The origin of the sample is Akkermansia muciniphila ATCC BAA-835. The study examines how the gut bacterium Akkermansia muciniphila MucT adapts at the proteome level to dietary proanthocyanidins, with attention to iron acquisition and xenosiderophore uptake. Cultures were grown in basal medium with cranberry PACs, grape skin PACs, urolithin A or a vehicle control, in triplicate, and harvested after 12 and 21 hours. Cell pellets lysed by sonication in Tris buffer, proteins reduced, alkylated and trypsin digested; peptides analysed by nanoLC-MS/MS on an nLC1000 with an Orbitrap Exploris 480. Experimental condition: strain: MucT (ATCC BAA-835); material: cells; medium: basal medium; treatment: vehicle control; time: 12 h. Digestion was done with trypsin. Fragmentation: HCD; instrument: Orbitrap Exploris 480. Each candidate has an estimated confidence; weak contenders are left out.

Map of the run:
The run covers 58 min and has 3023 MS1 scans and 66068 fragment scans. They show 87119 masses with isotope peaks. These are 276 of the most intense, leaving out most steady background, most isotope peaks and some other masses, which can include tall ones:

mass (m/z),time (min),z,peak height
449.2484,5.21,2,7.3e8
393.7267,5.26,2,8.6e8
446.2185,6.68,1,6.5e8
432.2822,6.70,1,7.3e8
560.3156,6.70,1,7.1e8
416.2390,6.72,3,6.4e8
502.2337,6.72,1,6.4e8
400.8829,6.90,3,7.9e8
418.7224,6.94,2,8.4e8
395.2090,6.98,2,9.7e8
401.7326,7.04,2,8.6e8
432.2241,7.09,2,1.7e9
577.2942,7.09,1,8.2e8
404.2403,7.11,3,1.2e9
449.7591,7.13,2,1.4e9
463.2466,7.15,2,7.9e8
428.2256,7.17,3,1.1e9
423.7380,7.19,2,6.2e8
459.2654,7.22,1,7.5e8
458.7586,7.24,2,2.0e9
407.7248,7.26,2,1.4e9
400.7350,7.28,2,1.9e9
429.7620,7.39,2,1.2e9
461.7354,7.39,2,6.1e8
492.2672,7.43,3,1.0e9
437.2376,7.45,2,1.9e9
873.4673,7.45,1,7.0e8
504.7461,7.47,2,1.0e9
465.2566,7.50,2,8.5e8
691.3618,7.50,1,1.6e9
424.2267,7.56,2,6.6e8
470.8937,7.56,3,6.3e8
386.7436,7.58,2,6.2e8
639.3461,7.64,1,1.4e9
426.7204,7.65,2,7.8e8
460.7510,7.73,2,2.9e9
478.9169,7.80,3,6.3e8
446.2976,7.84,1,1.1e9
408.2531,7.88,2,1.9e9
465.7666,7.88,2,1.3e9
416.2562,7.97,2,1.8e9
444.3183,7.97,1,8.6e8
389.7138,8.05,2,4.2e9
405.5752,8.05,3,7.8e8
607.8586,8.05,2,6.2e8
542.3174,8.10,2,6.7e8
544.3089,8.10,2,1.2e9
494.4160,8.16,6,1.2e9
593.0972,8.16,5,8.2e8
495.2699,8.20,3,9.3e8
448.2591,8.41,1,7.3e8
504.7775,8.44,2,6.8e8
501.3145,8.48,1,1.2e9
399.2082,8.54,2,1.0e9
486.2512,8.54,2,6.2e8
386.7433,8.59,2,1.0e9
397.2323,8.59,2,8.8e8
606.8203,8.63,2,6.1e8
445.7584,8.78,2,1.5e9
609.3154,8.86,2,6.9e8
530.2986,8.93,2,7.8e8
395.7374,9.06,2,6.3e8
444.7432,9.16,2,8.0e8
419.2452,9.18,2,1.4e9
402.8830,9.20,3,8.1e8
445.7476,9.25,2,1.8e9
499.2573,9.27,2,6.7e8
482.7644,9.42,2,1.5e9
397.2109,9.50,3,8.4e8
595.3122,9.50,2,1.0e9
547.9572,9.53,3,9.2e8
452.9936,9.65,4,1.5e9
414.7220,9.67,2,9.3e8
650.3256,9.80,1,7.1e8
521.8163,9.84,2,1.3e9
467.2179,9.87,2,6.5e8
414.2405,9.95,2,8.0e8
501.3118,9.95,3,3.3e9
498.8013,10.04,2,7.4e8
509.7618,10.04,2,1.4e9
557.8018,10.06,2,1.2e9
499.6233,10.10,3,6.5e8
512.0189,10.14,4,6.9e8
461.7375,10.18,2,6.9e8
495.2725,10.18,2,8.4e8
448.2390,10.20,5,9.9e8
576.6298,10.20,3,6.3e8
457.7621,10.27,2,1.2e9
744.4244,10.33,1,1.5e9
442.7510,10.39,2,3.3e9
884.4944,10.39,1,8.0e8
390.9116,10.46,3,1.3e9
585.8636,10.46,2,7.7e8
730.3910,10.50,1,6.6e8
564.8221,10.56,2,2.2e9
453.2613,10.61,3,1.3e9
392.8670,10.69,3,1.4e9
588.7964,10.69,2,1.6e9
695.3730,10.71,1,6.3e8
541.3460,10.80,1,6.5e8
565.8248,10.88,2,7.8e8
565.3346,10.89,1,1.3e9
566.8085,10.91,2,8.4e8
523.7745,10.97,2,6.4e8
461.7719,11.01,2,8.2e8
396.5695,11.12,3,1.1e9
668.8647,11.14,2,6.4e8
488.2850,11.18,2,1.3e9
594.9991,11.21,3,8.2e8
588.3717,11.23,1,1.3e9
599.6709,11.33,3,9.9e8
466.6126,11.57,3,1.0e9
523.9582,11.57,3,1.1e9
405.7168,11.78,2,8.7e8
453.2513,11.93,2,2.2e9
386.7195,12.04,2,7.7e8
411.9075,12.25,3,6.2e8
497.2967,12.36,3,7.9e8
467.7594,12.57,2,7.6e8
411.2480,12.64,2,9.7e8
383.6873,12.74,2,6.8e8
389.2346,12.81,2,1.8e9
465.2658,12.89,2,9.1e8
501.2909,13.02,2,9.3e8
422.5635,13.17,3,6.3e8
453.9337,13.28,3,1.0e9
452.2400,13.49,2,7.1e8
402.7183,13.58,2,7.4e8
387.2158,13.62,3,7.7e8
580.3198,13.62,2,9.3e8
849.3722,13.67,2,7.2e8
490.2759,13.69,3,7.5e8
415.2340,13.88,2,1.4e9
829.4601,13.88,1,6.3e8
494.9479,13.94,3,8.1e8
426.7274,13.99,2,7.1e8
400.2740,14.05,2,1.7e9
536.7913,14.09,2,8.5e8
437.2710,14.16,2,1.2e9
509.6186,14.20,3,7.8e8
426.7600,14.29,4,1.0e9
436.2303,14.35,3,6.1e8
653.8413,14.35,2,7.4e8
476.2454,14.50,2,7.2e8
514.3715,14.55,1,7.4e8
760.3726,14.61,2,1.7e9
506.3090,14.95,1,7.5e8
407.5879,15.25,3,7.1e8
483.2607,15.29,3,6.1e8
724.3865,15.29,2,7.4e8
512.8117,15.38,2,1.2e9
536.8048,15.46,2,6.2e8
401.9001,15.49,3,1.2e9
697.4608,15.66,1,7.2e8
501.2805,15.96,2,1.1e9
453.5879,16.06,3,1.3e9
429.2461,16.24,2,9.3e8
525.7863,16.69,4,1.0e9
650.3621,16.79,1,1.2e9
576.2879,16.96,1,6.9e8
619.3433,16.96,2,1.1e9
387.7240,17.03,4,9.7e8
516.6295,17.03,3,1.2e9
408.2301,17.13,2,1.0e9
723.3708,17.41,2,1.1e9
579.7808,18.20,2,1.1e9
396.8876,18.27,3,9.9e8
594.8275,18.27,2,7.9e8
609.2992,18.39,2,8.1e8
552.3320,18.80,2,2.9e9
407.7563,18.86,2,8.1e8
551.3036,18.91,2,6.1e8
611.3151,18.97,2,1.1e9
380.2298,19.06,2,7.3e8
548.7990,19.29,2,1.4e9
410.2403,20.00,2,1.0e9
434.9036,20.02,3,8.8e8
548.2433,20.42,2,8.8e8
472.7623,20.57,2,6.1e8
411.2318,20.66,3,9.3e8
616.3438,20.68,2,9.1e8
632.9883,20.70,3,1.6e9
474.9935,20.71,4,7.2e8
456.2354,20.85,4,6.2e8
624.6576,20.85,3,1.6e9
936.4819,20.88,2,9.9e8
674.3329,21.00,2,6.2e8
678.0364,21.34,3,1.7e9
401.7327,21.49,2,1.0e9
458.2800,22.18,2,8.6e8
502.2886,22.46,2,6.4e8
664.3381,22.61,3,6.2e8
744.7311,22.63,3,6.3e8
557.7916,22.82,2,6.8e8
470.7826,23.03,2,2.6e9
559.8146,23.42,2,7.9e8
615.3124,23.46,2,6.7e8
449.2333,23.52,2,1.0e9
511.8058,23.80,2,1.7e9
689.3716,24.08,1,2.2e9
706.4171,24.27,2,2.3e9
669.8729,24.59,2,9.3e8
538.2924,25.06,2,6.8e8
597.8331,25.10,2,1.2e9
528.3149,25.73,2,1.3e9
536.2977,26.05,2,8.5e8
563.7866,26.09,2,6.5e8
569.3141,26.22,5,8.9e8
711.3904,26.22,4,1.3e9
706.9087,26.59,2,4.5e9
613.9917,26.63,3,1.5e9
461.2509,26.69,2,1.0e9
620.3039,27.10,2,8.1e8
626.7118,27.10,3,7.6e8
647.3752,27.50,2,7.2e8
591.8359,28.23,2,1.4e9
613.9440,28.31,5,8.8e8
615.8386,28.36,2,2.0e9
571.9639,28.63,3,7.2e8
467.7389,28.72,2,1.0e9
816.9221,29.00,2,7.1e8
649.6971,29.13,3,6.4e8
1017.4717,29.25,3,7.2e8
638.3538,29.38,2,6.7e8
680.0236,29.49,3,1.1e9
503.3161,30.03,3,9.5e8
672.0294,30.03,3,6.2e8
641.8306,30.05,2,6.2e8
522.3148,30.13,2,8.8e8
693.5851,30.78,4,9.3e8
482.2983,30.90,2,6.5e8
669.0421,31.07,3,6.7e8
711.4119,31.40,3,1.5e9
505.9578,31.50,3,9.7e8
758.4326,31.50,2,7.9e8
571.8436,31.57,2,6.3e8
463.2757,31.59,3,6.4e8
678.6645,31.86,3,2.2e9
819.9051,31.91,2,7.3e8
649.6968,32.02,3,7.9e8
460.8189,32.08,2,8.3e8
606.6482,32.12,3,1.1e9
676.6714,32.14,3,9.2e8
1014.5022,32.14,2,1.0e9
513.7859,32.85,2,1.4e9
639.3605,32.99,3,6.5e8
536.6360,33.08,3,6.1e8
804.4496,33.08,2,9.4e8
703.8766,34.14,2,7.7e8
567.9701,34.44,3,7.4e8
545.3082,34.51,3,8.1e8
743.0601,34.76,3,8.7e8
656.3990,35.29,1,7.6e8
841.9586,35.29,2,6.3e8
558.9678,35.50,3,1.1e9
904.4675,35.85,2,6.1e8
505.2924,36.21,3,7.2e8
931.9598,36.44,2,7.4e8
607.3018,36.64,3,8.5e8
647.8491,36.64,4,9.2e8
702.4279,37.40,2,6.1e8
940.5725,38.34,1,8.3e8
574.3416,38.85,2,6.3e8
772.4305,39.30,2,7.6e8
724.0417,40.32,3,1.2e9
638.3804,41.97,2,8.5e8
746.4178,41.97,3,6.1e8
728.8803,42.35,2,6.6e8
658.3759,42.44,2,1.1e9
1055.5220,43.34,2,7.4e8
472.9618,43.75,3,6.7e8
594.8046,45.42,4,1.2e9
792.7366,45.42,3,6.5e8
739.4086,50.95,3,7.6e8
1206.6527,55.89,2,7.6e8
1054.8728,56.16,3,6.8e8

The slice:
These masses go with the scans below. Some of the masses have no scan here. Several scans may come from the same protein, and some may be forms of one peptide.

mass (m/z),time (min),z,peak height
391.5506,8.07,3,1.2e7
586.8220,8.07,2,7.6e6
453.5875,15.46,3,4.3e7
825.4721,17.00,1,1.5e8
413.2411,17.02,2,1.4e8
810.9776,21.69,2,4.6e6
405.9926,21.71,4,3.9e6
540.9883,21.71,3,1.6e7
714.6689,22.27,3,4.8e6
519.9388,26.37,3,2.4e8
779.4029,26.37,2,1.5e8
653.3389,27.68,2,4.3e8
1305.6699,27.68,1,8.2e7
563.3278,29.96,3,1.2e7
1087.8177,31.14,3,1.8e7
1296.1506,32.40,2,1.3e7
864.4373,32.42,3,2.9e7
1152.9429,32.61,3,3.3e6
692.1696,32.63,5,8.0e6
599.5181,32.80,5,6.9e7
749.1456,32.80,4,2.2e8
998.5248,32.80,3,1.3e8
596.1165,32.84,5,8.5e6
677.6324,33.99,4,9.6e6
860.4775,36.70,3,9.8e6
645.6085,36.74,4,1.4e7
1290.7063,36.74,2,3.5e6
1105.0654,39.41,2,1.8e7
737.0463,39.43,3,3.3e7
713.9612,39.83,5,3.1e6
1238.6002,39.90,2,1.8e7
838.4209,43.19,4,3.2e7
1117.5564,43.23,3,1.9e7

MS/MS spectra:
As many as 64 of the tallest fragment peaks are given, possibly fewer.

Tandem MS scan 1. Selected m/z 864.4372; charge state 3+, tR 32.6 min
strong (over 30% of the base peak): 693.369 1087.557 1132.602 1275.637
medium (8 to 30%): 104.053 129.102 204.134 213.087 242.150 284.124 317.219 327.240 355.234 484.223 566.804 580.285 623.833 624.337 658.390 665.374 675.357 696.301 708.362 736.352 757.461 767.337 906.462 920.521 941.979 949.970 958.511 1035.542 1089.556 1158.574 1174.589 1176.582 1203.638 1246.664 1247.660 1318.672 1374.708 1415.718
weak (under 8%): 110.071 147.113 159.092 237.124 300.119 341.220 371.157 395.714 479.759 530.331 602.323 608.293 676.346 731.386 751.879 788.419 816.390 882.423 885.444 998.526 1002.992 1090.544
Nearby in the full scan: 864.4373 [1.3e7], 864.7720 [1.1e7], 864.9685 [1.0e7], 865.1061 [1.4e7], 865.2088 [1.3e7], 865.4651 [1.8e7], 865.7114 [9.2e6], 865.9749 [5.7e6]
Matched peaks:
  147.11 y1
  204.13 y2
  317.22 y3
  530.33 y5
  658.39 y6
  757.46 y7
  920.52 y8
  1035.54 y9
  1132.60 y10
  566.80 y10^2+
  1203.64 y11
  602.32 y11^2+
  1318.67 y12
  1415.72 y13
  708.36 y13^2+
  751.88 y14^2+
  949.97 y18^2+
  580.29 b6
  693.37 b7
  395.71 b8^2+
  958.51 b10
  479.76 b10^2+
  1089.56 b11
  1176.58 b12
  129.10 y1-18
  675.36 b7-18
  676.35 b7-17
  1158.57 b12-18
  665.37 a7
  213.09 internal PD
  284.12 internal PDA
  300.12 internal SPD
  371.16 internal SPDA
  484.22 internal PPAMS
  104.05 imm. M
  110.07 imm. H
Sequence: TVNGHAIPPAMSPDAPDYVQNVLGK (0.99)
Source protein: Pyruvate flavodoxin/ferredoxin oxidoreductase domain protein (Amuc_0799, B2UQ98)

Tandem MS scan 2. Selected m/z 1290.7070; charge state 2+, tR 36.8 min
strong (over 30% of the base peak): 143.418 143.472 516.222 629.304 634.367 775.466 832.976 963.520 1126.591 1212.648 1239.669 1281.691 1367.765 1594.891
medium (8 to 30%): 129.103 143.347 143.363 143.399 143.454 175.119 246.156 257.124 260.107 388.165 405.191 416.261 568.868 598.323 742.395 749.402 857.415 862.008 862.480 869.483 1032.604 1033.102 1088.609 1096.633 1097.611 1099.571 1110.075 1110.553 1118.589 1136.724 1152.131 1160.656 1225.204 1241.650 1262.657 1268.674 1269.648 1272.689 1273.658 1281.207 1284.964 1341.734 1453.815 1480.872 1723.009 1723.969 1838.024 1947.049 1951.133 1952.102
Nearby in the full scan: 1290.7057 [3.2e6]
Matched peaks:
  175.12 y1
  246.16 y2
  416.26 y4
  634.37 y6
  749.40 y7
  862.48 y8
  963.52 y9
  1126.59 y10
  1239.67 y11
  1367.77 y12
  1480.87 y13
  1594.89 y14
  1723.01 y15
  862.01 y15^2+
  1838.02 y16
  1951.13 y17
  1032.60 y18^2+
  1096.63 y19^2+
  1160.66 y20^2+
  260.11 b2
  388.17 b3
  516.22 b4
  629.30 b5
  742.40 b6
  857.42 b7
  1099.57 b9
  1212.65 b10
  1453.82 b12
  1152.13 y20-17^2+
  1281.21 precursor-18^2+
  1281.69 precursor-17^2+
  257.12 internal QQ
  1033.10 y18^2+ iso1
Sequence: MQQQILDKNIKLYTIDAFAVAR via the M+1 peak (0.99)
Source protein: Pyruvate flavodoxin/ferredoxin oxidoreductase domain protein (Amuc_0799, B2UQ98)

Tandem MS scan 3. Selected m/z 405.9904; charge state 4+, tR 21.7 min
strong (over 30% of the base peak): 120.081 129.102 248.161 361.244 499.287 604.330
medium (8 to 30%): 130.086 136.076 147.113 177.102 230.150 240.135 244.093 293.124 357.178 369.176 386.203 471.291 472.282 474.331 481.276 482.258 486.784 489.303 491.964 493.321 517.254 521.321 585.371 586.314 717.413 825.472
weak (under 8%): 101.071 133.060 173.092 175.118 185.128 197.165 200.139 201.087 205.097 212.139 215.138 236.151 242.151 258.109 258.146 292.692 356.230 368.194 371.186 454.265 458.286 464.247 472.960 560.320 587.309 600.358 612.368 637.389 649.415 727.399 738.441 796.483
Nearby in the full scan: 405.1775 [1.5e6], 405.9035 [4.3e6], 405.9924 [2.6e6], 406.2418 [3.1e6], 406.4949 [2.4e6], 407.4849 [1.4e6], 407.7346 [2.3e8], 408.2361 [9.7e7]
Matched peaks:
  147.11 y1
  248.16 y2
  361.24 y3
  474.33 y4
  637.39 y5
  738.44 y6
  825.47 y7
  472.96 y12^3+
  491.96 y13^3+
  205.10 b2
  796.48 b7
  129.10 y1-18
  130.09 y1-17
  230.15 y2-18
  177.10 a2
  120.08 imm. F
  136.08 imm. Y
Sequence: FGPRPIKSTYLITK (0.90)
Source protein: Pyruvate flavodoxin/ferredoxin oxidoreductase domain protein (Amuc_0799, B2UQ98)
Likely co-fragmented peptide: KEQLIDQLTK (3+, m/z 405.90): b2 258.15, b3 386.20, y4 489.30, b4 499.29, y5 604.33, b5 612.37, y6 717.41, b6 727.40

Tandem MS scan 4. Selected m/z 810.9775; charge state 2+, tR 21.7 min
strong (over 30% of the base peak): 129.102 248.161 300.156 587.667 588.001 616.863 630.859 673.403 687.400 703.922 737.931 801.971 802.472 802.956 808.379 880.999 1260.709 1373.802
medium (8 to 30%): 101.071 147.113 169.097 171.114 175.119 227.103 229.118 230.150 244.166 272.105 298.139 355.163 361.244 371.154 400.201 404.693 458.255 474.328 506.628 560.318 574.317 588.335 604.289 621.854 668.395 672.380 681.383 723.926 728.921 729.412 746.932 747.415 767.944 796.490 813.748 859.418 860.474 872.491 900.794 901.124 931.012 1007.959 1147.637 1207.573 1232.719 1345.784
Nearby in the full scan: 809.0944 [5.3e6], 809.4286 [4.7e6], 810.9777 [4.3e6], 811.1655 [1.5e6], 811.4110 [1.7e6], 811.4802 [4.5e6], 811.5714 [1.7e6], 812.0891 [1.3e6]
The same neutral mass as scan 3, at another charge and at about the same time. Shared peaks include scan 3's b7, y1, y2, y3 and y4.
Matched peaks:
  147.11 y1
  248.16 y2
  361.24 y3
  474.33 y4
  458.26 b4
  668.40 b6
  796.49 b7
  1147.64 b10
  574.32 b10^2+
  1260.71 b11
  630.86 b11^2+
  1373.80 b12
  687.40 b12^2+
  737.93 b13^2+
  129.10 y1-18
  230.15 y2-18
  621.85 b11-18^2+
  728.92 b13-18^2+
  729.41 b13-17^2+
  1232.72 a11
  801.97 precursor-18^2+
  802.47 precursor-17^2+
Sequence: FGPRPIKSTYLITK (0.99)
Source protein: Pyruvate flavodoxin/ferredoxin oxidoreductase domain protein (Amuc_0799, B2UQ98)

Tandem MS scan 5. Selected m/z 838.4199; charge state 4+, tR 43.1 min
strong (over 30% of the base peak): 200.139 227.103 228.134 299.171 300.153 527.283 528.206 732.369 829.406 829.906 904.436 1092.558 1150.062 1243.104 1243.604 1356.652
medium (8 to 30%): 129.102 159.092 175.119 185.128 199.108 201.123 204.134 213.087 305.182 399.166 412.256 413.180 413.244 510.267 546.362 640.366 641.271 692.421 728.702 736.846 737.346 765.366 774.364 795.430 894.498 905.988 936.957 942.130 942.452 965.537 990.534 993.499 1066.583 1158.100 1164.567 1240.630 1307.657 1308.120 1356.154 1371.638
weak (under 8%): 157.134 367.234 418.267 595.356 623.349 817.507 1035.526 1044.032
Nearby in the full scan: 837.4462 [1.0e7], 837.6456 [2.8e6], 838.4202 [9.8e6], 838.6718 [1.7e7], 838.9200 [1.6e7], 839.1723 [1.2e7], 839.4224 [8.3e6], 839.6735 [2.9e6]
Matched peaks:
  175.12 y1
  692.42 y6
  795.43 y7
  894.50 y8
  965.54 y9
  1066.58 y10
  1240.63 y11
  936.96 y17^2+
  993.50 y18^2+
  1044.03 y19^2+
  1092.56 y20^2+
  728.70 y20^3+
  1150.06 y21^2+
  1243.10 y22^2+
  1356.15 y24^2+
  904.44 y24^3+
  942.13 y25^3+
  228.13 b2
  299.17 b3
  412.26 b4
  527.28 b5
  640.37 b6
  200.14 a2
  157.13 internal LA-28
  185.13 internal LA
  199.11 internal PT
  213.09 internal DP
  227.10 internal PE
  300.15 internal ALD
  399.17 internal WDP
  413.18 internal PEW
  528.21 internal PEWD
  159.09 imm. W
  1243.60 y22^2+ iso1
  1356.65 y24^2+ iso1
Sequence: NLALDLPEWDPTLCIQCGKC[+71.0371]TAVCPHAVIR (0.90)
Source protein: Pyruvate flavodoxin/ferredoxin oxidoreductase domain protein (Amuc_0799, B2UQ98)

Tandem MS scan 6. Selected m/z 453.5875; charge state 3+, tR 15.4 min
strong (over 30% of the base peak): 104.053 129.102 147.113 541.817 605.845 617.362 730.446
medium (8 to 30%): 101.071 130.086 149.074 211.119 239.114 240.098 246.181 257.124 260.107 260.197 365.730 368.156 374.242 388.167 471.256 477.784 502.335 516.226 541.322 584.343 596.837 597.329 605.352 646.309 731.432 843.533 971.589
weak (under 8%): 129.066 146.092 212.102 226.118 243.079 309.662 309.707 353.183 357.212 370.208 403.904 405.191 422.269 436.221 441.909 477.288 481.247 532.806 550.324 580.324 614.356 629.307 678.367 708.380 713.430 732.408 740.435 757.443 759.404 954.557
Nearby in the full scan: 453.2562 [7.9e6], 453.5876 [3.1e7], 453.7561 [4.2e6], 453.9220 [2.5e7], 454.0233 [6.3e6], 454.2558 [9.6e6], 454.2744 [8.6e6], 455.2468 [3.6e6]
Matched peaks:
  147.11 y1
  260.20 y2
  374.24 y3
  502.34 y4
  617.36 y5
  730.45 y6
  365.73 y6^2+
  843.53 y7
  422.27 y7^2+
  971.59 y8
  550.32 y9^2+
  614.36 y10^2+
  260.11 b2
  388.17 b3
  516.23 b4
  629.31 b5
  129.10 y1-18
  130.09 y1-17
  357.21 y3-17
  954.56 y8-17
  477.29 y8-18^2+
  477.78 y8-17^2+
  541.32 y9-18^2+
  541.82 y9-17^2+
  605.35 y10-18^2+
  605.85 y10-17^2+
  243.08 b2-17
  257.12 internal QQ
  370.21 internal QQI
  471.26 internal LDKN
  101.07 imm. Q
  104.05 imm. M
Sequence: MQQQILDKNIK (0.50) or MQQQILDKNLK (0.50)
The I/L forms fit the peaks equally well.
Source protein: Pyruvate flavodoxin/ferredoxin oxidoreductase domain protein (Amuc_0799, B2UQ98)

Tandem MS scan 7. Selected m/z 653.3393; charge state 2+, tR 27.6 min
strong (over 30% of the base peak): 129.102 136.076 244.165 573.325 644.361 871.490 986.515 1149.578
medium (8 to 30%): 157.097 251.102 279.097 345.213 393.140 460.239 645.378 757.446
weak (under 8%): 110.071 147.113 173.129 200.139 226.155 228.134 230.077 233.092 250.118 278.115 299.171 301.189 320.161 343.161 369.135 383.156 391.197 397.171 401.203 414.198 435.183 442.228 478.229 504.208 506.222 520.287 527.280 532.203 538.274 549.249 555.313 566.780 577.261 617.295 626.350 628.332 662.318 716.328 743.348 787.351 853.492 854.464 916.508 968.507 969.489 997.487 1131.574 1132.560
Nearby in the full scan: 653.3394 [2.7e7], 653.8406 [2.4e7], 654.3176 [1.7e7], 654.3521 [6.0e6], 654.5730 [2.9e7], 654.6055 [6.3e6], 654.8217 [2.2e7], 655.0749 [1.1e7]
Matched peaks:
  147.11 y1
  244.17 y2
  345.21 y3
  460.24 y4
  573.33 y5
  644.36 y6
  757.45 y7
  871.49 y8
  986.52 y9
  1149.58 y10
  157.10 b2
  320.16 b3
  435.18 b4
  662.32 b6
  226.16 y2-18
  442.23 y4-18
  555.31 y5-18
  626.35 y6-18
  854.46 y8-17
  968.51 y9-18
  969.49 y9-17
  1131.57 y10-18
  1132.56 y10-17
  566.78 y10-17^2+
  532.20 b5-17
  716.33 b7-17
  129.10 a2
  200.14 internal NL-28
  228.13 internal NL
  230.08 internal DN
  251.10 internal YD-28
  279.10 internal YD
  299.17 internal NLA
  343.16 internal DNL
  393.14 internal YDN
  401.20 internal ALDT
  414.20 internal DNLA
  506.22 internal YDNL
  136.08 imm. Y
Sequence: GVYDNLALDTPK (0.99)
Source protein: Pyruvate flavodoxin/ferredoxin oxidoreductase domain protein (Amuc_0799, B2UQ98)

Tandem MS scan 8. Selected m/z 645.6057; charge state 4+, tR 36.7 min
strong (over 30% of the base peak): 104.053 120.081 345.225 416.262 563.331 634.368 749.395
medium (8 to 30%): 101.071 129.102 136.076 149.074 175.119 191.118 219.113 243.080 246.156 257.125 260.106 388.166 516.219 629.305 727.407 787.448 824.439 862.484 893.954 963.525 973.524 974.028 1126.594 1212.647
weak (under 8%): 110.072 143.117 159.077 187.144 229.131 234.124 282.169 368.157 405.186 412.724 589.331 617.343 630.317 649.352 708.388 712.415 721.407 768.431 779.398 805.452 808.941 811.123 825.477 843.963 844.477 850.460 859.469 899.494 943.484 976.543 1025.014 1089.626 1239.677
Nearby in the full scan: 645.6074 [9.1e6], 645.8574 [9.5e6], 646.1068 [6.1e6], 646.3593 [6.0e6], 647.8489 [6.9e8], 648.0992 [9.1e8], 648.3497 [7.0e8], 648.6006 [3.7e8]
Matched peaks:
  175.12 y1
  246.16 y2
  345.23 y3
  416.26 y4
  563.33 y5
  282.17 y5^2+
  634.37 y6
  749.40 y7
  862.48 y8
  963.53 y9
  1126.59 y10
  1239.68 y11
  260.11 b2
  388.17 b3
  516.22 b4
  629.31 b5
  1212.65 b10
  727.41 b12^2+
  808.94 b13^2+
  859.47 b14^2+
  973.52 b16^2+
  649.35 b16^3+
  229.13 y2-17
  617.34 y6-17
  243.08 b2-17
  850.46 b14-18^2+
  191.12 internal AF-28
  219.11 internal AF
  257.13 internal QQ
  101.07 imm. Q
  104.05 imm. M
  120.08 imm. F
  136.08 imm. Y
  974.03 b16^2+ iso1
Sequence: MQQQILDKNIKLYTIDAFAVAR (0.99)
Source protein: Pyruvate flavodoxin/ferredoxin oxidoreductase domain protein (Amuc_0799, B2UQ98)

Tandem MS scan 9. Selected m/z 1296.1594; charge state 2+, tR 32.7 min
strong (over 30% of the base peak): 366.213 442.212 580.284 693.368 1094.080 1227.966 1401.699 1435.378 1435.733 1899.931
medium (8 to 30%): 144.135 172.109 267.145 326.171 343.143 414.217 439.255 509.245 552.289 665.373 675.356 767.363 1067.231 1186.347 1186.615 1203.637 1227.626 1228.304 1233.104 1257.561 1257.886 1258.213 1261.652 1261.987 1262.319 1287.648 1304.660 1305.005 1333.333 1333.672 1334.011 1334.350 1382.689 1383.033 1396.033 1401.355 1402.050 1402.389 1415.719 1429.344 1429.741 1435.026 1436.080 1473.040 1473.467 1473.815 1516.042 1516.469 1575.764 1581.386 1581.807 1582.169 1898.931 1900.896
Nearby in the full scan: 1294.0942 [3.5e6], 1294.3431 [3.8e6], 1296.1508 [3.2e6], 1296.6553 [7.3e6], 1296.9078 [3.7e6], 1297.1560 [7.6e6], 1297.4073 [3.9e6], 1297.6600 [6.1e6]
The same neutral mass as scan 1, at another charge and at about the same time. Shared peaks include scan 1's b6, b7, y11 and y13.
Matched peaks:
  1203.64 y11
  1415.72 y13
  1898.93 y18
  509.25 b5
  580.28 b6
  693.37 b7
  1186.62 y11-17
  675.36 b7-18
  552.29 a6
  665.37 a7
  1287.65 precursor-17^2+
  1899.93 y18 iso1
Sequence: TVNGHAIPPAMSPDAPDYVQNVLGK (0.60) or another sequence or form (0.40)
Source protein: Pyruvate flavodoxin/ferredoxin oxidoreductase domain protein (Amuc_0799, B2UQ98), if the peptide is right

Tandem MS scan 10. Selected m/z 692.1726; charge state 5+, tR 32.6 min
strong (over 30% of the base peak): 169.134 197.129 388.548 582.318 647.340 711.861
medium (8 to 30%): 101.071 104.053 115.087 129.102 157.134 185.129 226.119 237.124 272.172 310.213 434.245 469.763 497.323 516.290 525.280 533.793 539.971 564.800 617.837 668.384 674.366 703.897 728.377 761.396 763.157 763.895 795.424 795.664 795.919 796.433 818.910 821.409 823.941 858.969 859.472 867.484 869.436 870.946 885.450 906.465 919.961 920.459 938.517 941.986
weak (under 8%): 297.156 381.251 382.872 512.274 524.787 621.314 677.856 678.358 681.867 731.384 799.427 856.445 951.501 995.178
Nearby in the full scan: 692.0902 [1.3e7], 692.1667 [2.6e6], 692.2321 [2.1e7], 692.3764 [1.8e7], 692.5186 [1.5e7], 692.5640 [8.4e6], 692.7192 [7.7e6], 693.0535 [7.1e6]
Matched peaks:
  885.45 y8
  621.31 y11^2+
  677.86 y12^2+
  728.38 y13^2+
  763.90 y14^2+
  821.41 y15^2+
  870.95 y16^2+
  941.99 y18^2+
  906.47 b8
  674.37 b12^2+
  731.38 b13^2+
  858.97 b16^2+
  129.10 y1-18
  237.12 a2
  101.07 imm. Q
  678.36 y12^2+ iso1
  859.47 b16^2+ iso1
Sequence: TYAKKGQEVVDKNIAAVDATLENLHQVDTTGK (0.90)
Source protein: Pyruvate flavodoxin/ferredoxin oxidoreductase domain protein (Amuc_0799, B2UQ98)

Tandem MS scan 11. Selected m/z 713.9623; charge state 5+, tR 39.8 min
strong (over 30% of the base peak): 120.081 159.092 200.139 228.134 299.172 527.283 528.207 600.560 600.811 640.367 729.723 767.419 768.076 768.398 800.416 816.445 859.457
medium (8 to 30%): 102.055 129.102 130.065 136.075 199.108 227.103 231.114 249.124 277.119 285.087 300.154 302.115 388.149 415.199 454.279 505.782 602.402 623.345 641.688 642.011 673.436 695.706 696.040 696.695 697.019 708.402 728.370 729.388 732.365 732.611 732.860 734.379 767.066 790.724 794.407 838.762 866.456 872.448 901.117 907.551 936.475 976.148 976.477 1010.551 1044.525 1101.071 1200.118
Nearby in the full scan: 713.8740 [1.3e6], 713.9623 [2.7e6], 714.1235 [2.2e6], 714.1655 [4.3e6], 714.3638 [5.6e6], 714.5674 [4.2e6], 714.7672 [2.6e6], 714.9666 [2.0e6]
Against scan 5, this peptide measures about 215.12 Da heavier. Shared peaks include that scan's b2, b3, b5 and b6. Moved by the same mass, divided by the ion's charge: that scan's y6 to 907.55 (y8 here), y7 to 1010.55 (y9 here), y17^2+ to 1044.53 (y19^2+ here), y18^2+ to 1101.07 (y20^2+ here), y20^2+ to 1200.12 (y22^2+ here).
Matched peaks:
  602.40 y5
  673.44 y6
  907.55 y8
  454.28 y8^2+
  1010.55 y9
  505.78 y9^2+
  872.45 y16^2+
  936.48 y17^2+
  1044.53 y19^2+
  696.70 y19^3+
  1101.07 y20^2+
  734.38 y20^3+
  1200.12 y22^2+
  800.42 y22^3+
  838.76 y23^3+
  976.15 y26^3+
  228.13 b2
  299.17 b3
  527.28 b5
  640.37 b6
  866.46 b8
  129.10 y1-18
  623.35 b6-17
  200.14 a2
  199.11 internal PT
  227.10 internal PE
  300.15 internal ALD
  302.12 internal WD
  415.20 internal PTLC
  528.21 internal PEWD
  102.06 imm. E
  159.09 imm. W
  976.48 y26^3+ iso1
Sequence: NLALDLPEWDPTLCIQCGKC[+71.0371]TAVCPHAVIRSK (0.65) or another sequence or form (0.35)
Source protein: Pyruvate flavodoxin/ferredoxin oxidoreductase domain protein (Amuc_0799, B2UQ98), if the peptide is right

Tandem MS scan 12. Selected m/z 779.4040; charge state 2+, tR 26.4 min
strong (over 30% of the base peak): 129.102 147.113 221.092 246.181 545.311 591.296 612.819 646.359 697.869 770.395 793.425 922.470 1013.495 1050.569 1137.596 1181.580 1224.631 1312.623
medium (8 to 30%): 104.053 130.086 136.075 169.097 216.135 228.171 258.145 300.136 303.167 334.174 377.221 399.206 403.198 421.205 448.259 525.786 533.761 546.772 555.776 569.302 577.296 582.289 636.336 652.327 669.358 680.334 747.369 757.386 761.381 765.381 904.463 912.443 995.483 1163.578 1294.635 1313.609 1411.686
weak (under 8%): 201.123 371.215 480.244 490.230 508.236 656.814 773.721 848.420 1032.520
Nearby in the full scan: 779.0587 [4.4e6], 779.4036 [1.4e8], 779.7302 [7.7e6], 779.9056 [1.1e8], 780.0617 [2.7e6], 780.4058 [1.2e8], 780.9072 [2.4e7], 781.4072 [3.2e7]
Matched peaks:
  147.11 y1
  246.18 y2
  377.22 y3
  448.26 y4
  545.31 y5
  646.36 y6
  793.43 y7
  922.47 y8
  1050.57 y9
  525.79 y9^2+
  1137.60 y10
  569.30 y10^2+
  1224.63 y11
  612.82 y11^2+
  669.36 y12^2+
  697.87 y13^2+
  221.09 b2
  334.17 b3
  421.21 b4
  508.24 b5
  636.34 b6
  765.38 b7
  912.44 b8
  1013.50 b9
  555.78 b10^2+
  1181.58 b11
  591.30 b11^2+
  1312.62 b12
  656.81 b12^2+
  1411.69 b13
  129.10 y1-18
  130.09 y1-17
  228.17 y2-18
  904.46 y8-18
  403.20 b4-18
  490.23 b5-18
  747.37 b7-18
  995.48 b9-18
  546.77 b10-18^2+
  1163.58 b11-18
  582.29 b11-18^2+
  480.24 a5
  770.40 precursor-18^2+
  169.10 internal PA
  201.12 internal LS
  216.14 internal SK
  258.15 internal KE
  300.14 internal PAM
  303.17 internal SSK
  399.21 internal PAMV
  104.05 imm. M
  136.08 imm. Y
Sequence: YGLSSKEFTPAMVK (0.99)
Source protein: Pyruvate flavodoxin/ferredoxin oxidoreductase domain protein (Amuc_0799, B2UQ98)

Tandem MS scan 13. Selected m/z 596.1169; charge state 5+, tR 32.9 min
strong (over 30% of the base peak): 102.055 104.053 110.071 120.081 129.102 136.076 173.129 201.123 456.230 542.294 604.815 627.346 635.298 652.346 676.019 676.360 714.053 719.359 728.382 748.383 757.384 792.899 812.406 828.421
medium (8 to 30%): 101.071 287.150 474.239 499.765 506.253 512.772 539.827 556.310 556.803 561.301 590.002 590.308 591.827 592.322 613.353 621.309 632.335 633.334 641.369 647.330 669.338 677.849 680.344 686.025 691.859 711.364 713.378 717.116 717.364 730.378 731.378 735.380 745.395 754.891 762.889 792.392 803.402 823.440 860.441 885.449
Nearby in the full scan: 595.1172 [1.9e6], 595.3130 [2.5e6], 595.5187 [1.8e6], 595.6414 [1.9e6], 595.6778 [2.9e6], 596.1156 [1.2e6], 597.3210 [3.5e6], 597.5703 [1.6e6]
Matched peaks: -
Sequence: unidentified

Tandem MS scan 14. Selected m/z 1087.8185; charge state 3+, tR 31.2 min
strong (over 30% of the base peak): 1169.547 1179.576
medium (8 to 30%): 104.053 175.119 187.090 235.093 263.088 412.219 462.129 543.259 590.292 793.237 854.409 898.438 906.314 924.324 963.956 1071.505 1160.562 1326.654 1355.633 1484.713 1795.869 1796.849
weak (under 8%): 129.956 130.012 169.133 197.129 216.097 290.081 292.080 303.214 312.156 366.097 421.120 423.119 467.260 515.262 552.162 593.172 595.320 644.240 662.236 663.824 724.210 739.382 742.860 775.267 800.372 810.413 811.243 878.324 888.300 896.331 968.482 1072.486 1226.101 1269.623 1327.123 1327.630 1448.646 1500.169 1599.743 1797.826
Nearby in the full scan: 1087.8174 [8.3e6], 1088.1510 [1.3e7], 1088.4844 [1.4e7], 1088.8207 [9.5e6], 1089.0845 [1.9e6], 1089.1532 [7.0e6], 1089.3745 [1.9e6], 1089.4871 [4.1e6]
Matched peaks:
  175.12 y1
  303.21 y2
  595.32 y4
  810.41 y6
  968.48 y8
  1179.58 y10
  590.29 y10^2+
  1326.65 y11
  663.82 y11^2+
  1484.71 y13
  742.86 y13^2+
  1599.74 y14
  800.37 y14^2+
  1795.87 y16
  898.44 y16^2+
  963.96 y17^2+
  1071.51 y19^2+
  1169.55 y21^2+
  1226.10 y22^2+
  1269.62 y23^2+
  1327.12 y24^2+
  1355.63 y25^2+
  1500.17 y28^2+
  263.09 b2
  366.10 b3
  423.12 b4
  552.16 b5
  724.21 b7
  811.24 b8
  924.32 b9
  1160.56 y21-18^2+
  793.24 b8-18
  906.31 b9-18
  235.09 a2
  896.33 a9
  169.13 internal PV-28
  197.13 internal PV
  216.10 internal SQ
  290.08 internal CGE
  292.08 internal MCG
  312.16 internal PVD
  412.22 internal PVSQ
  421.12 internal MCGE
  543.26 internal PVSQM
  104.05 imm. M
  1327.63 y24^2+ iso1
Sequence: MMCGEGDSIPVSQMPVDGTFPNGTSQYEKR (0.99)
Source protein: Pyruvate flavodoxin/ferredoxin oxidoreductase domain protein (Amuc_0799, B2UQ98)

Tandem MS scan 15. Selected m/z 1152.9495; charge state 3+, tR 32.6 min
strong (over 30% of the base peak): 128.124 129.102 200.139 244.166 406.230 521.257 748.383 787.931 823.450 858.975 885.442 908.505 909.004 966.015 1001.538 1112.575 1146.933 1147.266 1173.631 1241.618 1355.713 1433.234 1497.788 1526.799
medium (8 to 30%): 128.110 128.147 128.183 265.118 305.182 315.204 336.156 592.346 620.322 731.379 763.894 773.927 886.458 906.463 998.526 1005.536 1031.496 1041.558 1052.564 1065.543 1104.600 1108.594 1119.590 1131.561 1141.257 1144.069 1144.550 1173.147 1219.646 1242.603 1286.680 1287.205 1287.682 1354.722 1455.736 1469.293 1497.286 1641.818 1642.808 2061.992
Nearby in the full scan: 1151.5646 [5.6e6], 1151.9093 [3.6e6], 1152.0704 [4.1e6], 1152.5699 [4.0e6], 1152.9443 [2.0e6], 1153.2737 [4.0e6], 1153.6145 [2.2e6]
Same neutral mass as scan 10, in a different charge state and at about the same time. Shared peaks include that scan's b8, b13^2+, b16^2+, y8 and y14^2+.
Matched peaks:
  305.18 y3
  406.23 y4
  521.26 y5
  620.32 y6
  748.38 y7
  885.44 y8
  998.53 y9
  1112.58 y10
  1241.62 y11
  1354.72 y12
  1455.74 y13
  1526.80 y14
  763.89 y14^2+
  1641.82 y15
  1119.59 y21^2+
  1433.23 y27^2+
  1497.29 y28^2+
  265.12 b2
  336.16 b3
  592.35 b5
  906.46 b8
  1005.54 b9
  1104.60 b10
  1219.65 b11
  731.38 b13^2+
  787.93 b14^2+
  823.45 b15^2+
  858.98 b16^2+
  908.51 b17^2+
  966.02 b18^2+
  1001.54 b19^2+
  1108.59 b21^2+
  1286.68 b24^2+
  129.10 y1-18
  1146.93 precursor-18^3+
  1147.27 precursor-17^3+
  200.14 internal AK
  909.00 b17^2+ iso1
  1497.79 y28^2+ iso1
  1642.81 y15 iso1
Sequence: TYAKKGQEVVDKNIAAVDATLENLHQVDTTGK (0.90)
Source protein: Pyruvate flavodoxin/ferredoxin oxidoreductase domain protein (Amuc_0799, B2UQ98)

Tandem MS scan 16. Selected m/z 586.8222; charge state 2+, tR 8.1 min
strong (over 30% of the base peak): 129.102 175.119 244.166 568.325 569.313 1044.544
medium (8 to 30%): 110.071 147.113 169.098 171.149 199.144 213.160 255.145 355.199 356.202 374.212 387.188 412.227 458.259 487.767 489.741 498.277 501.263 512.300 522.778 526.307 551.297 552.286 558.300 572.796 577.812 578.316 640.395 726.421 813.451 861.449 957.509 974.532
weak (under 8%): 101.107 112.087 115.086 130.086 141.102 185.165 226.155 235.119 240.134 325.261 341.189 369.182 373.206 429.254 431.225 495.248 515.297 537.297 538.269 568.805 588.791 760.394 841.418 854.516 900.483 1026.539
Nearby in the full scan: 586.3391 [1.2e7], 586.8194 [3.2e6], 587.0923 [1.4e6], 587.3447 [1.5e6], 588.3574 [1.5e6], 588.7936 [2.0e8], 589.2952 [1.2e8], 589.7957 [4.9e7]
Matched peaks:
  175.12 y1
  512.30 y4
  726.42 y6
  813.45 y7
  900.48 y8
  957.51 y9
  1044.54 y10
  522.78 y10^2+
  355.20 y6-17^2+
  1026.54 y10-18
  255.15 b3-18
  101.11 a1
  577.81 precursor-18^2+
  578.32 precursor-17^2+
  110.07 imm. H
  112.09 imm. R-17
Sequence: KSGSSTISHLR (0.99)
Source protein: Pyruvate flavodoxin/ferredoxin oxidoreductase domain protein (Amuc_0799, B2UQ98)

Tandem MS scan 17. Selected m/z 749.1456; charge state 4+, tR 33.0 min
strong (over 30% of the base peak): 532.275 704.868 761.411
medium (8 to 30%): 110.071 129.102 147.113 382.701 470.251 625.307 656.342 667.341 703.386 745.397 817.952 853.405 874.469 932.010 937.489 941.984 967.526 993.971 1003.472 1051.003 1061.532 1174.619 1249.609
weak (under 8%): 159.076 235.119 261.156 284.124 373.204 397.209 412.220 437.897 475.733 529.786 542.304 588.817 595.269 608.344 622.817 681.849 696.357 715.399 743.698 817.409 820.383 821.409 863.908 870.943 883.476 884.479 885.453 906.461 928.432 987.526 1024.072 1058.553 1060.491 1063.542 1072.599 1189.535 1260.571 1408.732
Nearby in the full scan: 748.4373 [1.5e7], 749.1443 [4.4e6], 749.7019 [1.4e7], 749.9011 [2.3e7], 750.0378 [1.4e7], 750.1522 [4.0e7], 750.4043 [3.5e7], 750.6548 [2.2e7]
Against scan 10, the neutral mass is about 463.27 Da lighter. Shared peaks include that scan's y8, y15^2+, y16^2+ and y18^2+.
Matched peaks:
  147.11 y1
  885.45 y8
  821.41 y15^2+
  870.94 y16^2+
  906.46 y17^2+
  941.98 y18^2+
  542.30 b5
  884.48 b8
  129.10 y1-18
  761.41 b15-17^2+
  110.07 imm. H
Sequence: KGQEVVDKNIAAVDATLENLHQVDTTGK (0.90)
Source protein: Pyruvate flavodoxin/ferredoxin oxidoreductase domain protein (Amuc_0799, B2UQ98)
Likely co-fragmented peptide: MMERLGVADGEALEHSFLNK (3+, m/z 749.70): y2 261.16, y5 608.34, y6 745.40, b7 817.41, y8 987.53, b9 1003.47, b10 1060.49, b11 1189.54, b12 1260.57

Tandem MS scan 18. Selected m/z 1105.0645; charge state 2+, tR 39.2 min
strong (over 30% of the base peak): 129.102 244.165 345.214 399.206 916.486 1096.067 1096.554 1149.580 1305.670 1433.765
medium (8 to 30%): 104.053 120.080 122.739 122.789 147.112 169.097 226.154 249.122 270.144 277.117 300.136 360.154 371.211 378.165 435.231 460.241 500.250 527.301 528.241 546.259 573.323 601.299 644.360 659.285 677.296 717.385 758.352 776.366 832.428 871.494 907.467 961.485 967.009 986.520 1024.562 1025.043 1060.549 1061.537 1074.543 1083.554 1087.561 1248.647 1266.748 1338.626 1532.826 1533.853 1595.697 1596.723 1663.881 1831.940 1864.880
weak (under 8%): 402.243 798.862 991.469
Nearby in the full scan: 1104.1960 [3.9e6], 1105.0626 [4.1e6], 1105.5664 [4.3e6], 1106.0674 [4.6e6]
Relative to scan 7, the neutral mass is about 903.45 Da heavier. Recurring here: scan 7's y2, y3, y4, y5, y6, y8, y9 and y10. Moved by the same mass: scan 7's b2 to 1060.55 (b10 here), b4 to 1338.63 (b12 here).
Matched peaks:
  147.11 y1
  244.17 y2
  345.21 y3
  460.24 y4
  573.32 y5
  644.36 y6
  871.49 y8
  986.52 y9
  1149.58 y10
  1248.65 y11
  1305.67 y12
  1433.77 y13
  717.39 y13^2+
  1532.83 y14
  1663.88 y15
  916.49 y17^2+
  967.01 y18^2+
  277.12 b2
  378.17 b3
  546.26 b5
  677.30 b6
  776.37 b7
  961.49 b9
  1060.55 b10
  1338.63 b12
  129.10 y1-18
  226.15 y2-18
  360.15 b3-18
  528.24 b5-18
  659.29 b6-18
  758.35 b7-18
  249.12 a2
  1096.07 precursor-18^2+
  1096.55 precursor-17^2+
  169.10 internal PA
  270.14 internal TPA
  300.14 internal PAM
  399.21 internal PAMV
  527.30 internal PAMVK
  104.05 imm. M
  120.08 imm. F
Sequence: EFTPAMVKGVYDNLALDTPK (0.99)
Source protein: Pyruvate flavodoxin/ferredoxin oxidoreductase domain protein (Amuc_0799, B2UQ98)

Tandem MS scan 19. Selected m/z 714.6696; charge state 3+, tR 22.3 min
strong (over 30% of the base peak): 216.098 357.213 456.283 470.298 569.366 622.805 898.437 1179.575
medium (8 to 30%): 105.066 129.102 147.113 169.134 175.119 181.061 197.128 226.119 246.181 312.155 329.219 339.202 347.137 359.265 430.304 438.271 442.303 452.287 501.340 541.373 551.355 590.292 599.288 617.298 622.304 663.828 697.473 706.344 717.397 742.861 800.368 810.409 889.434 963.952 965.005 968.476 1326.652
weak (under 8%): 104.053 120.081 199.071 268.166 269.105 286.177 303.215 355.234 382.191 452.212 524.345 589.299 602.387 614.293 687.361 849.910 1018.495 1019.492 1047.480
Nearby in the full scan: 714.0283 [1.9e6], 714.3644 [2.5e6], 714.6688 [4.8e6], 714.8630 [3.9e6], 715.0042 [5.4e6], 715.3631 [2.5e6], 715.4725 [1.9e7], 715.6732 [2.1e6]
Against scan 14, the neutral mass is about 1119.45 Da lighter. Shared peaks include that scan's y10, y10^2+, y11, y11^2+, y13^2+, y14^2+, y16^2+ and y17^2+.
Matched peaks:
  175.12 y1
  303.22 y2
  810.41 y6
  968.48 y8
  1179.58 y10
  590.29 y10^2+
  1326.65 y11
  663.83 y11^2+
  742.86 y13^2+
  800.37 y14^2+
  849.91 y15^2+
  898.44 y16^2+
  963.95 y17^2+
  216.10 b2
  347.14 b3
  706.34 y5-17
  889.43 y16-18^2+
  199.07 b2-17
  312.16 internal PVD
  617.30 internal PVDGTF
  104.05 imm. M
  120.08 imm. F
Sequence: SQMPVDGTFPNGTSQYEKR (0.99)
Source protein: Pyruvate flavodoxin/ferredoxin oxidoreductase domain protein (Amuc_0799, B2UQ98)

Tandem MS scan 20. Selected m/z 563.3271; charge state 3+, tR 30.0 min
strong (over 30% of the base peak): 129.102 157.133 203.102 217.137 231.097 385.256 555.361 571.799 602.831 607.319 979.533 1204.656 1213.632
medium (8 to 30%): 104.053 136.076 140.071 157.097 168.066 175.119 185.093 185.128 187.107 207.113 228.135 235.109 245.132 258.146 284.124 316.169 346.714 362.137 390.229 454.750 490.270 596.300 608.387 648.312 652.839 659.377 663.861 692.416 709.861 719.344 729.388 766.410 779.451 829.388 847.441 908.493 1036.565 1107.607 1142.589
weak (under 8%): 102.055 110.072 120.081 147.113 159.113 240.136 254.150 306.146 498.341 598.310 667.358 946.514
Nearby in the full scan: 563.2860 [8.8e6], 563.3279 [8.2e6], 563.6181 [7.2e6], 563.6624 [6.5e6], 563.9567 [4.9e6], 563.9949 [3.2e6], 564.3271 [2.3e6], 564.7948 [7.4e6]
Matched peaks:
  147.11 y1
  1036.57 y9
  1107.61 y10
  1204.66 y11
  602.83 y11^2+
  659.38 y12^2+
  185.13 b2
  129.10 y1-18
  254.15 b3-18
  157.13 a2
  102.06 imm. E
  136.08 imm. Y
Sequence: LASVIPADEAIGYIKK (0.90)
Source protein: Pyruvate flavodoxin/ferredoxin oxidoreductase domain protein (Amuc_0799, B2UQ98)
Likely co-fragmented peptide: TEMIAYAESHGIPIR (3+, m/z 563.29): y1 175.12, b2 231.10, b3 362.14, y3 385.26, y4 498.34, y5 555.36, y6 692.42, y7 779.45, y8 908.49, y9 979.53, y10 1142.59, y11 1213.63

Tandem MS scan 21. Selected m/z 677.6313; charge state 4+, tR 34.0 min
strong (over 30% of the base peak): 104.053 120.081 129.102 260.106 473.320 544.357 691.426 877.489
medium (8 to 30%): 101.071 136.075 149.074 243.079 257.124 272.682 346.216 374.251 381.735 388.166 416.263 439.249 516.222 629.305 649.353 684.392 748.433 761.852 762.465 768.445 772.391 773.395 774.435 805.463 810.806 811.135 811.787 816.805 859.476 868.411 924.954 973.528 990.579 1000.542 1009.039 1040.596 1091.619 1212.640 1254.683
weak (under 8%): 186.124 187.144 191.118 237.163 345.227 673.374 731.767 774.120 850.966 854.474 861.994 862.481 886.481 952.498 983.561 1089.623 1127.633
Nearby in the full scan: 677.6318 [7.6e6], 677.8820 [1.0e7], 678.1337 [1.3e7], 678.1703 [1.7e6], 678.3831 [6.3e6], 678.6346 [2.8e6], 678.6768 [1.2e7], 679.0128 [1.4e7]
Against scan 8, the neutral mass is about 128.10 Da heavier. The peaks in common include scan 8's b2, b3, b4, b5, b10, b14^2+, b16^2+ and b16^3+. Shifted by that mass, divided by the ion's charge: scan 8's y2 to 374.25 (y3 here), y3 to 473.32 (y4 here), y4 to 544.36 (y5 here), y5 to 691.43 (y6 here), y5^2+ to 346.22 (y6^2+ here).
Matched peaks:
  374.25 y3
  473.32 y4
  237.16 y4^2+
  544.36 y5
  272.68 y5^2+
  691.43 y6
  346.22 y6^2+
  762.47 y7
  381.74 y7^2+
  877.49 y8
  439.25 y8^2+
  990.58 y9
  1091.62 y10
  1254.68 y11
  684.39 y12^2+
  748.43 y13^2+
  861.99 y15^2+
  983.56 y17^2+
  774.12 y20^3+
  816.81 y21^3+
  260.11 b2
  388.17 b3
  516.22 b4
  629.31 b5
  1212.64 b10
  859.48 b14^2+
  973.53 b16^2+
  649.35 b16^3+
  1009.04 b17^2+
  854.47 b22^3+
  129.10 y1-18
  243.08 b2-17
  850.97 b14-17^2+
  1000.54 b17-17^2+
  673.37 precursor-17^4+
  257.12 internal QQ
  101.07 imm. Q
  104.05 imm. M
  120.08 imm. F
  136.08 imm. Y
Sequence: MQQQILDKNIKLYTIDAFAVARK (0.99)
Source protein: Pyruvate flavodoxin/ferredoxin oxidoreductase domain protein (Amuc_0799, B2UQ98)

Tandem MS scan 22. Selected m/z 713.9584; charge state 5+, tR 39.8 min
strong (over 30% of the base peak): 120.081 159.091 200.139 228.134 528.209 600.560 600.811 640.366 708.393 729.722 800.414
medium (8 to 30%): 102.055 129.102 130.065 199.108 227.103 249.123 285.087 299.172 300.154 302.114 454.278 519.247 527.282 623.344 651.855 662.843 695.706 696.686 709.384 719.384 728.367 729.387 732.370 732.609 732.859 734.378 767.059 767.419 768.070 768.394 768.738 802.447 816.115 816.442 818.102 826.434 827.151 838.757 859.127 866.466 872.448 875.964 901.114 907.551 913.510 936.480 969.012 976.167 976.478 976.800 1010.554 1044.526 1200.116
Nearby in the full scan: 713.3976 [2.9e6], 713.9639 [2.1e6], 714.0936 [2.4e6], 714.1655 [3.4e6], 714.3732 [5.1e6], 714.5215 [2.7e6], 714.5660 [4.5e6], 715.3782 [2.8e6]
Matched peaks:
  907.55 y8
  454.28 y8^2+
  1010.55 y9
  872.45 y16^2+
  936.48 y17^2+
  1044.53 y19^2+
  696.69 y19^3+
  734.38 y20^3+
  768.07 y21^3+
  1200.12 y22^2+
  800.41 y22^3+
  838.76 y23^3+
  228.13 b2
  299.17 b3
  527.28 b5
  640.37 b6
  866.47 b8
  129.10 y1-18
  719.38 y13-18^2+
  623.34 b6-17
  200.14 a2
  300.15 internal ALD
  528.21 internal PEWD
  102.06 imm. E
  159.09 imm. W
Sequence: NLALDLPEWDPTLCIQCGKC[+71.0371]TAVCPHAVIRSK (0.35) or another sequence or form (0.65)
Source protein: Pyruvate flavodoxin/ferredoxin oxidoreductase domain protein (Amuc_0799, B2UQ98), if the peptide is right

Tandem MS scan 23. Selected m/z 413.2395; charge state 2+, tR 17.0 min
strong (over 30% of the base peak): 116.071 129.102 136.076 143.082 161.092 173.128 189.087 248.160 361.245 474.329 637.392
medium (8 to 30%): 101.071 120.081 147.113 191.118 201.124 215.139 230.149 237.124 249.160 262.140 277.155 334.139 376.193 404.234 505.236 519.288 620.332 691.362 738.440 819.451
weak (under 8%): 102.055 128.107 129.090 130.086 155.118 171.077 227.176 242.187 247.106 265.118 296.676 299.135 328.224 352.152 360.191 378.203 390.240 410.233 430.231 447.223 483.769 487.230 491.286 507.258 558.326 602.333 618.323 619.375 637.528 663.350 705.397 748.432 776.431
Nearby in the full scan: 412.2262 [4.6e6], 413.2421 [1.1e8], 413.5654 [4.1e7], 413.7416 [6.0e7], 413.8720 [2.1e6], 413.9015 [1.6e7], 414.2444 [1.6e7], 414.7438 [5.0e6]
Compared with scan 3, this peptide measures about 795.47 Da lighter. The peaks in common include that scan's y1, y2, y3, y4, y5 and y6.
Matched peaks:
  147.11 y1
  248.16 y2
  361.25 y3
  474.33 y4
  637.39 y5
  738.44 y6
  189.09 b2
  352.15 b3
  129.10 y1-18
  130.09 y1-17
  230.15 y2-18
  619.38 y5-18
  171.08 b2-18
  334.14 b3-18
  447.22 b4-18
  161.09 a2
  404.23 precursor-18^2+
  215.14 internal IT
  227.18 internal LI
  237.12 internal TY-28
  247.11 internal TY-18
  249.16 internal YL-28
  265.12 internal TY
  277.16 internal YL
  328.22 internal LIT
  360.19 internal TYL-18
  378.20 internal TYL
  390.24 internal YLI
  491.29 internal TYLI
  136.08 imm. Y
Sequence: STYLITK (0.99)
Source protein: Pyruvate flavodoxin/ferredoxin oxidoreductase domain protein (Amuc_0799, B2UQ98)

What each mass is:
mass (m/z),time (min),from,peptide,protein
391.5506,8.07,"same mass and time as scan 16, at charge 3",KSGSSTISHLR,Pyruvate flavodoxin/ferredoxin oxidoreductase domain protein (B2UQ98)
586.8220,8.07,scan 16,KSGSSTISHLR,Pyruvate flavodoxin/ferredoxin oxidoreductase domain protein (B2UQ98)
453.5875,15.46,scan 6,MQQQILDKNIK (I or L uncertain),Pyruvate flavodoxin/ferredoxin oxidoreductase domain protein (B2UQ98)
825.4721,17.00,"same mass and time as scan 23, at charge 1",STYLITK,Pyruvate flavodoxin/ferredoxin oxidoreductase domain protein (B2UQ98)
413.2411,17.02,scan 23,STYLITK,Pyruvate flavodoxin/ferredoxin oxidoreductase domain protein (B2UQ98)
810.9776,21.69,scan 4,FGPRPIKSTYLITK,Pyruvate flavodoxin/ferredoxin oxidoreductase domain protein (B2UQ98)
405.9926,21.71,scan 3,FGPRPIKSTYLITK,Pyruvate flavodoxin/ferredoxin oxidoreductase domain protein (B2UQ98)
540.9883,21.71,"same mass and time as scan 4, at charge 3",FGPRPIKSTYLITK,Pyruvate flavodoxin/ferredoxin oxidoreductase domain protein (B2UQ98)
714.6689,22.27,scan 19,SQMPVDGTFPNGTSQYEKR,Pyruvate flavodoxin/ferredoxin oxidoreductase domain protein (B2UQ98)
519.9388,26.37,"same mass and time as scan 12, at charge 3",YGLSSKEFTPAMVK,Pyruvate flavodoxin/ferredoxin oxidoreductase domain protein (B2UQ98)
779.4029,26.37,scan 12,YGLSSKEFTPAMVK,Pyruvate flavodoxin/ferredoxin oxidoreductase domain protein (B2UQ98)
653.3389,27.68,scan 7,GVYDNLALDTPK,Pyruvate flavodoxin/ferredoxin oxidoreductase domain protein (B2UQ98)
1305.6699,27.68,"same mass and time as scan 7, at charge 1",GVYDNLALDTPK,Pyruvate flavodoxin/ferredoxin oxidoreductase domain protein (B2UQ98)
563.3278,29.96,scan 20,LASVIPADEAIGYIKK,Pyruvate flavodoxin/ferredoxin oxidoreductase domain protein (B2UQ98)
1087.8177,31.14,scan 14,MMCGEGDSIPVSQMPVDGTFPNGTSQYEKR,Pyruvate flavodoxin/ferredoxin oxidoreductase domain protein (B2UQ98)
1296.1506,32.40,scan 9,TVNGHAIPPAMSPDAPDYVQNVLGK (uncertain),"Pyruvate flavodoxin/ferredoxin oxidoreductase domain protein (B2UQ98), if the peptide is right"
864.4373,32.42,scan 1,TVNGHAIPPAMSPDAPDYVQNVLGK,Pyruvate flavodoxin/ferredoxin oxidoreductase domain protein (B2UQ98)
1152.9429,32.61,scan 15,TYAKKGQEVVDKNIAAVDATLENLHQVDTTGK,Pyruvate flavodoxin/ferredoxin oxidoreductase domain protein (B2UQ98)
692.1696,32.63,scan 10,TYAKKGQEVVDKNIAAVDATLENLHQVDTTGK,Pyruvate flavodoxin/ferredoxin oxidoreductase domain protein (B2UQ98)
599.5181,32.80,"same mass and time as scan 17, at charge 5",KGQEVVDKNIAAVDATLENLHQVDTTGK,Pyruvate flavodoxin/ferredoxin oxidoreductase domain protein (B2UQ98)
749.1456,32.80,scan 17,KGQEVVDKNIAAVDATLENLHQVDTTGK,Pyruvate flavodoxin/ferredoxin oxidoreductase domain protein (B2UQ98)
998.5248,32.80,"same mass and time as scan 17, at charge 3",KGQEVVDKNIAAVDATLENLHQVDTTGK,Pyruvate flavodoxin/ferredoxin oxidoreductase domain protein (B2UQ98)
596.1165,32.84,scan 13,unlabelled,-
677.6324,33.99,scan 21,MQQQILDKNIKLYTIDAFAVARK,Pyruvate flavodoxin/ferredoxin oxidoreductase domain protein (B2UQ98)
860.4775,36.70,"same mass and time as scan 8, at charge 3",MQQQILDKNIKLYTIDAFAVAR,Pyruvate flavodoxin/ferredoxin oxidoreductase domain protein (B2UQ98)
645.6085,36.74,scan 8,MQQQILDKNIKLYTIDAFAVAR,Pyruvate flavodoxin/ferredoxin oxidoreductase domain protein (B2UQ98)
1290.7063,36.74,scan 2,MQQQILDKNIKLYTIDAFAVAR via the M+1 peak,Pyruvate flavodoxin/ferredoxin oxidoreductase domain protein (B2UQ98)
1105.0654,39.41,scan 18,EFTPAMVKGVYDNLALDTPK,Pyruvate flavodoxin/ferredoxin oxidoreductase domain protein (B2UQ98)
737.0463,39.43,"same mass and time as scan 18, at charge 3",EFTPAMVKGVYDNLALDTPK,Pyruvate flavodoxin/ferredoxin oxidoreductase domain protein (B2UQ98)
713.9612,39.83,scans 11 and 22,NLALDLPEWDPTLCIQCGKC[+71.0371]TAVCPHAVIRSK (uncertain),"Pyruvate flavodoxin/ferredoxin oxidoreductase domain protein (B2UQ98), if the peptide is right"
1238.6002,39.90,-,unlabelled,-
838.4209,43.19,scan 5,NLALDLPEWDPTLCIQCGKC[+71.0371]TAVCPHAVIR,Pyruvate flavodoxin/ferredoxin oxidoreductase domain protein (B2UQ98)
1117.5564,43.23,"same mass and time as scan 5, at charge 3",NLALDLPEWDPTLCIQCGKC[+71.0371]TAVCPHAVIR,Pyruvate flavodoxin/ferredoxin oxidoreductase domain protein (B2UQ98)

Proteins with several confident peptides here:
- Scans 1, 2, 3, 4, 5, 6, 7, 8, 10, 12, 14, 15, 16, 17, 18, 19, 20, 21 and 23: 16 peptides of Pyruvate flavodoxin/ferredoxin oxidoreductase domain protein (Amuc_0799, B2UQ98). These scans cover residues 376-401, 472-496, 542-564, 582-597 and 602-718 of its 1192 residues. Scans 9, 11 and 22 may belong here too.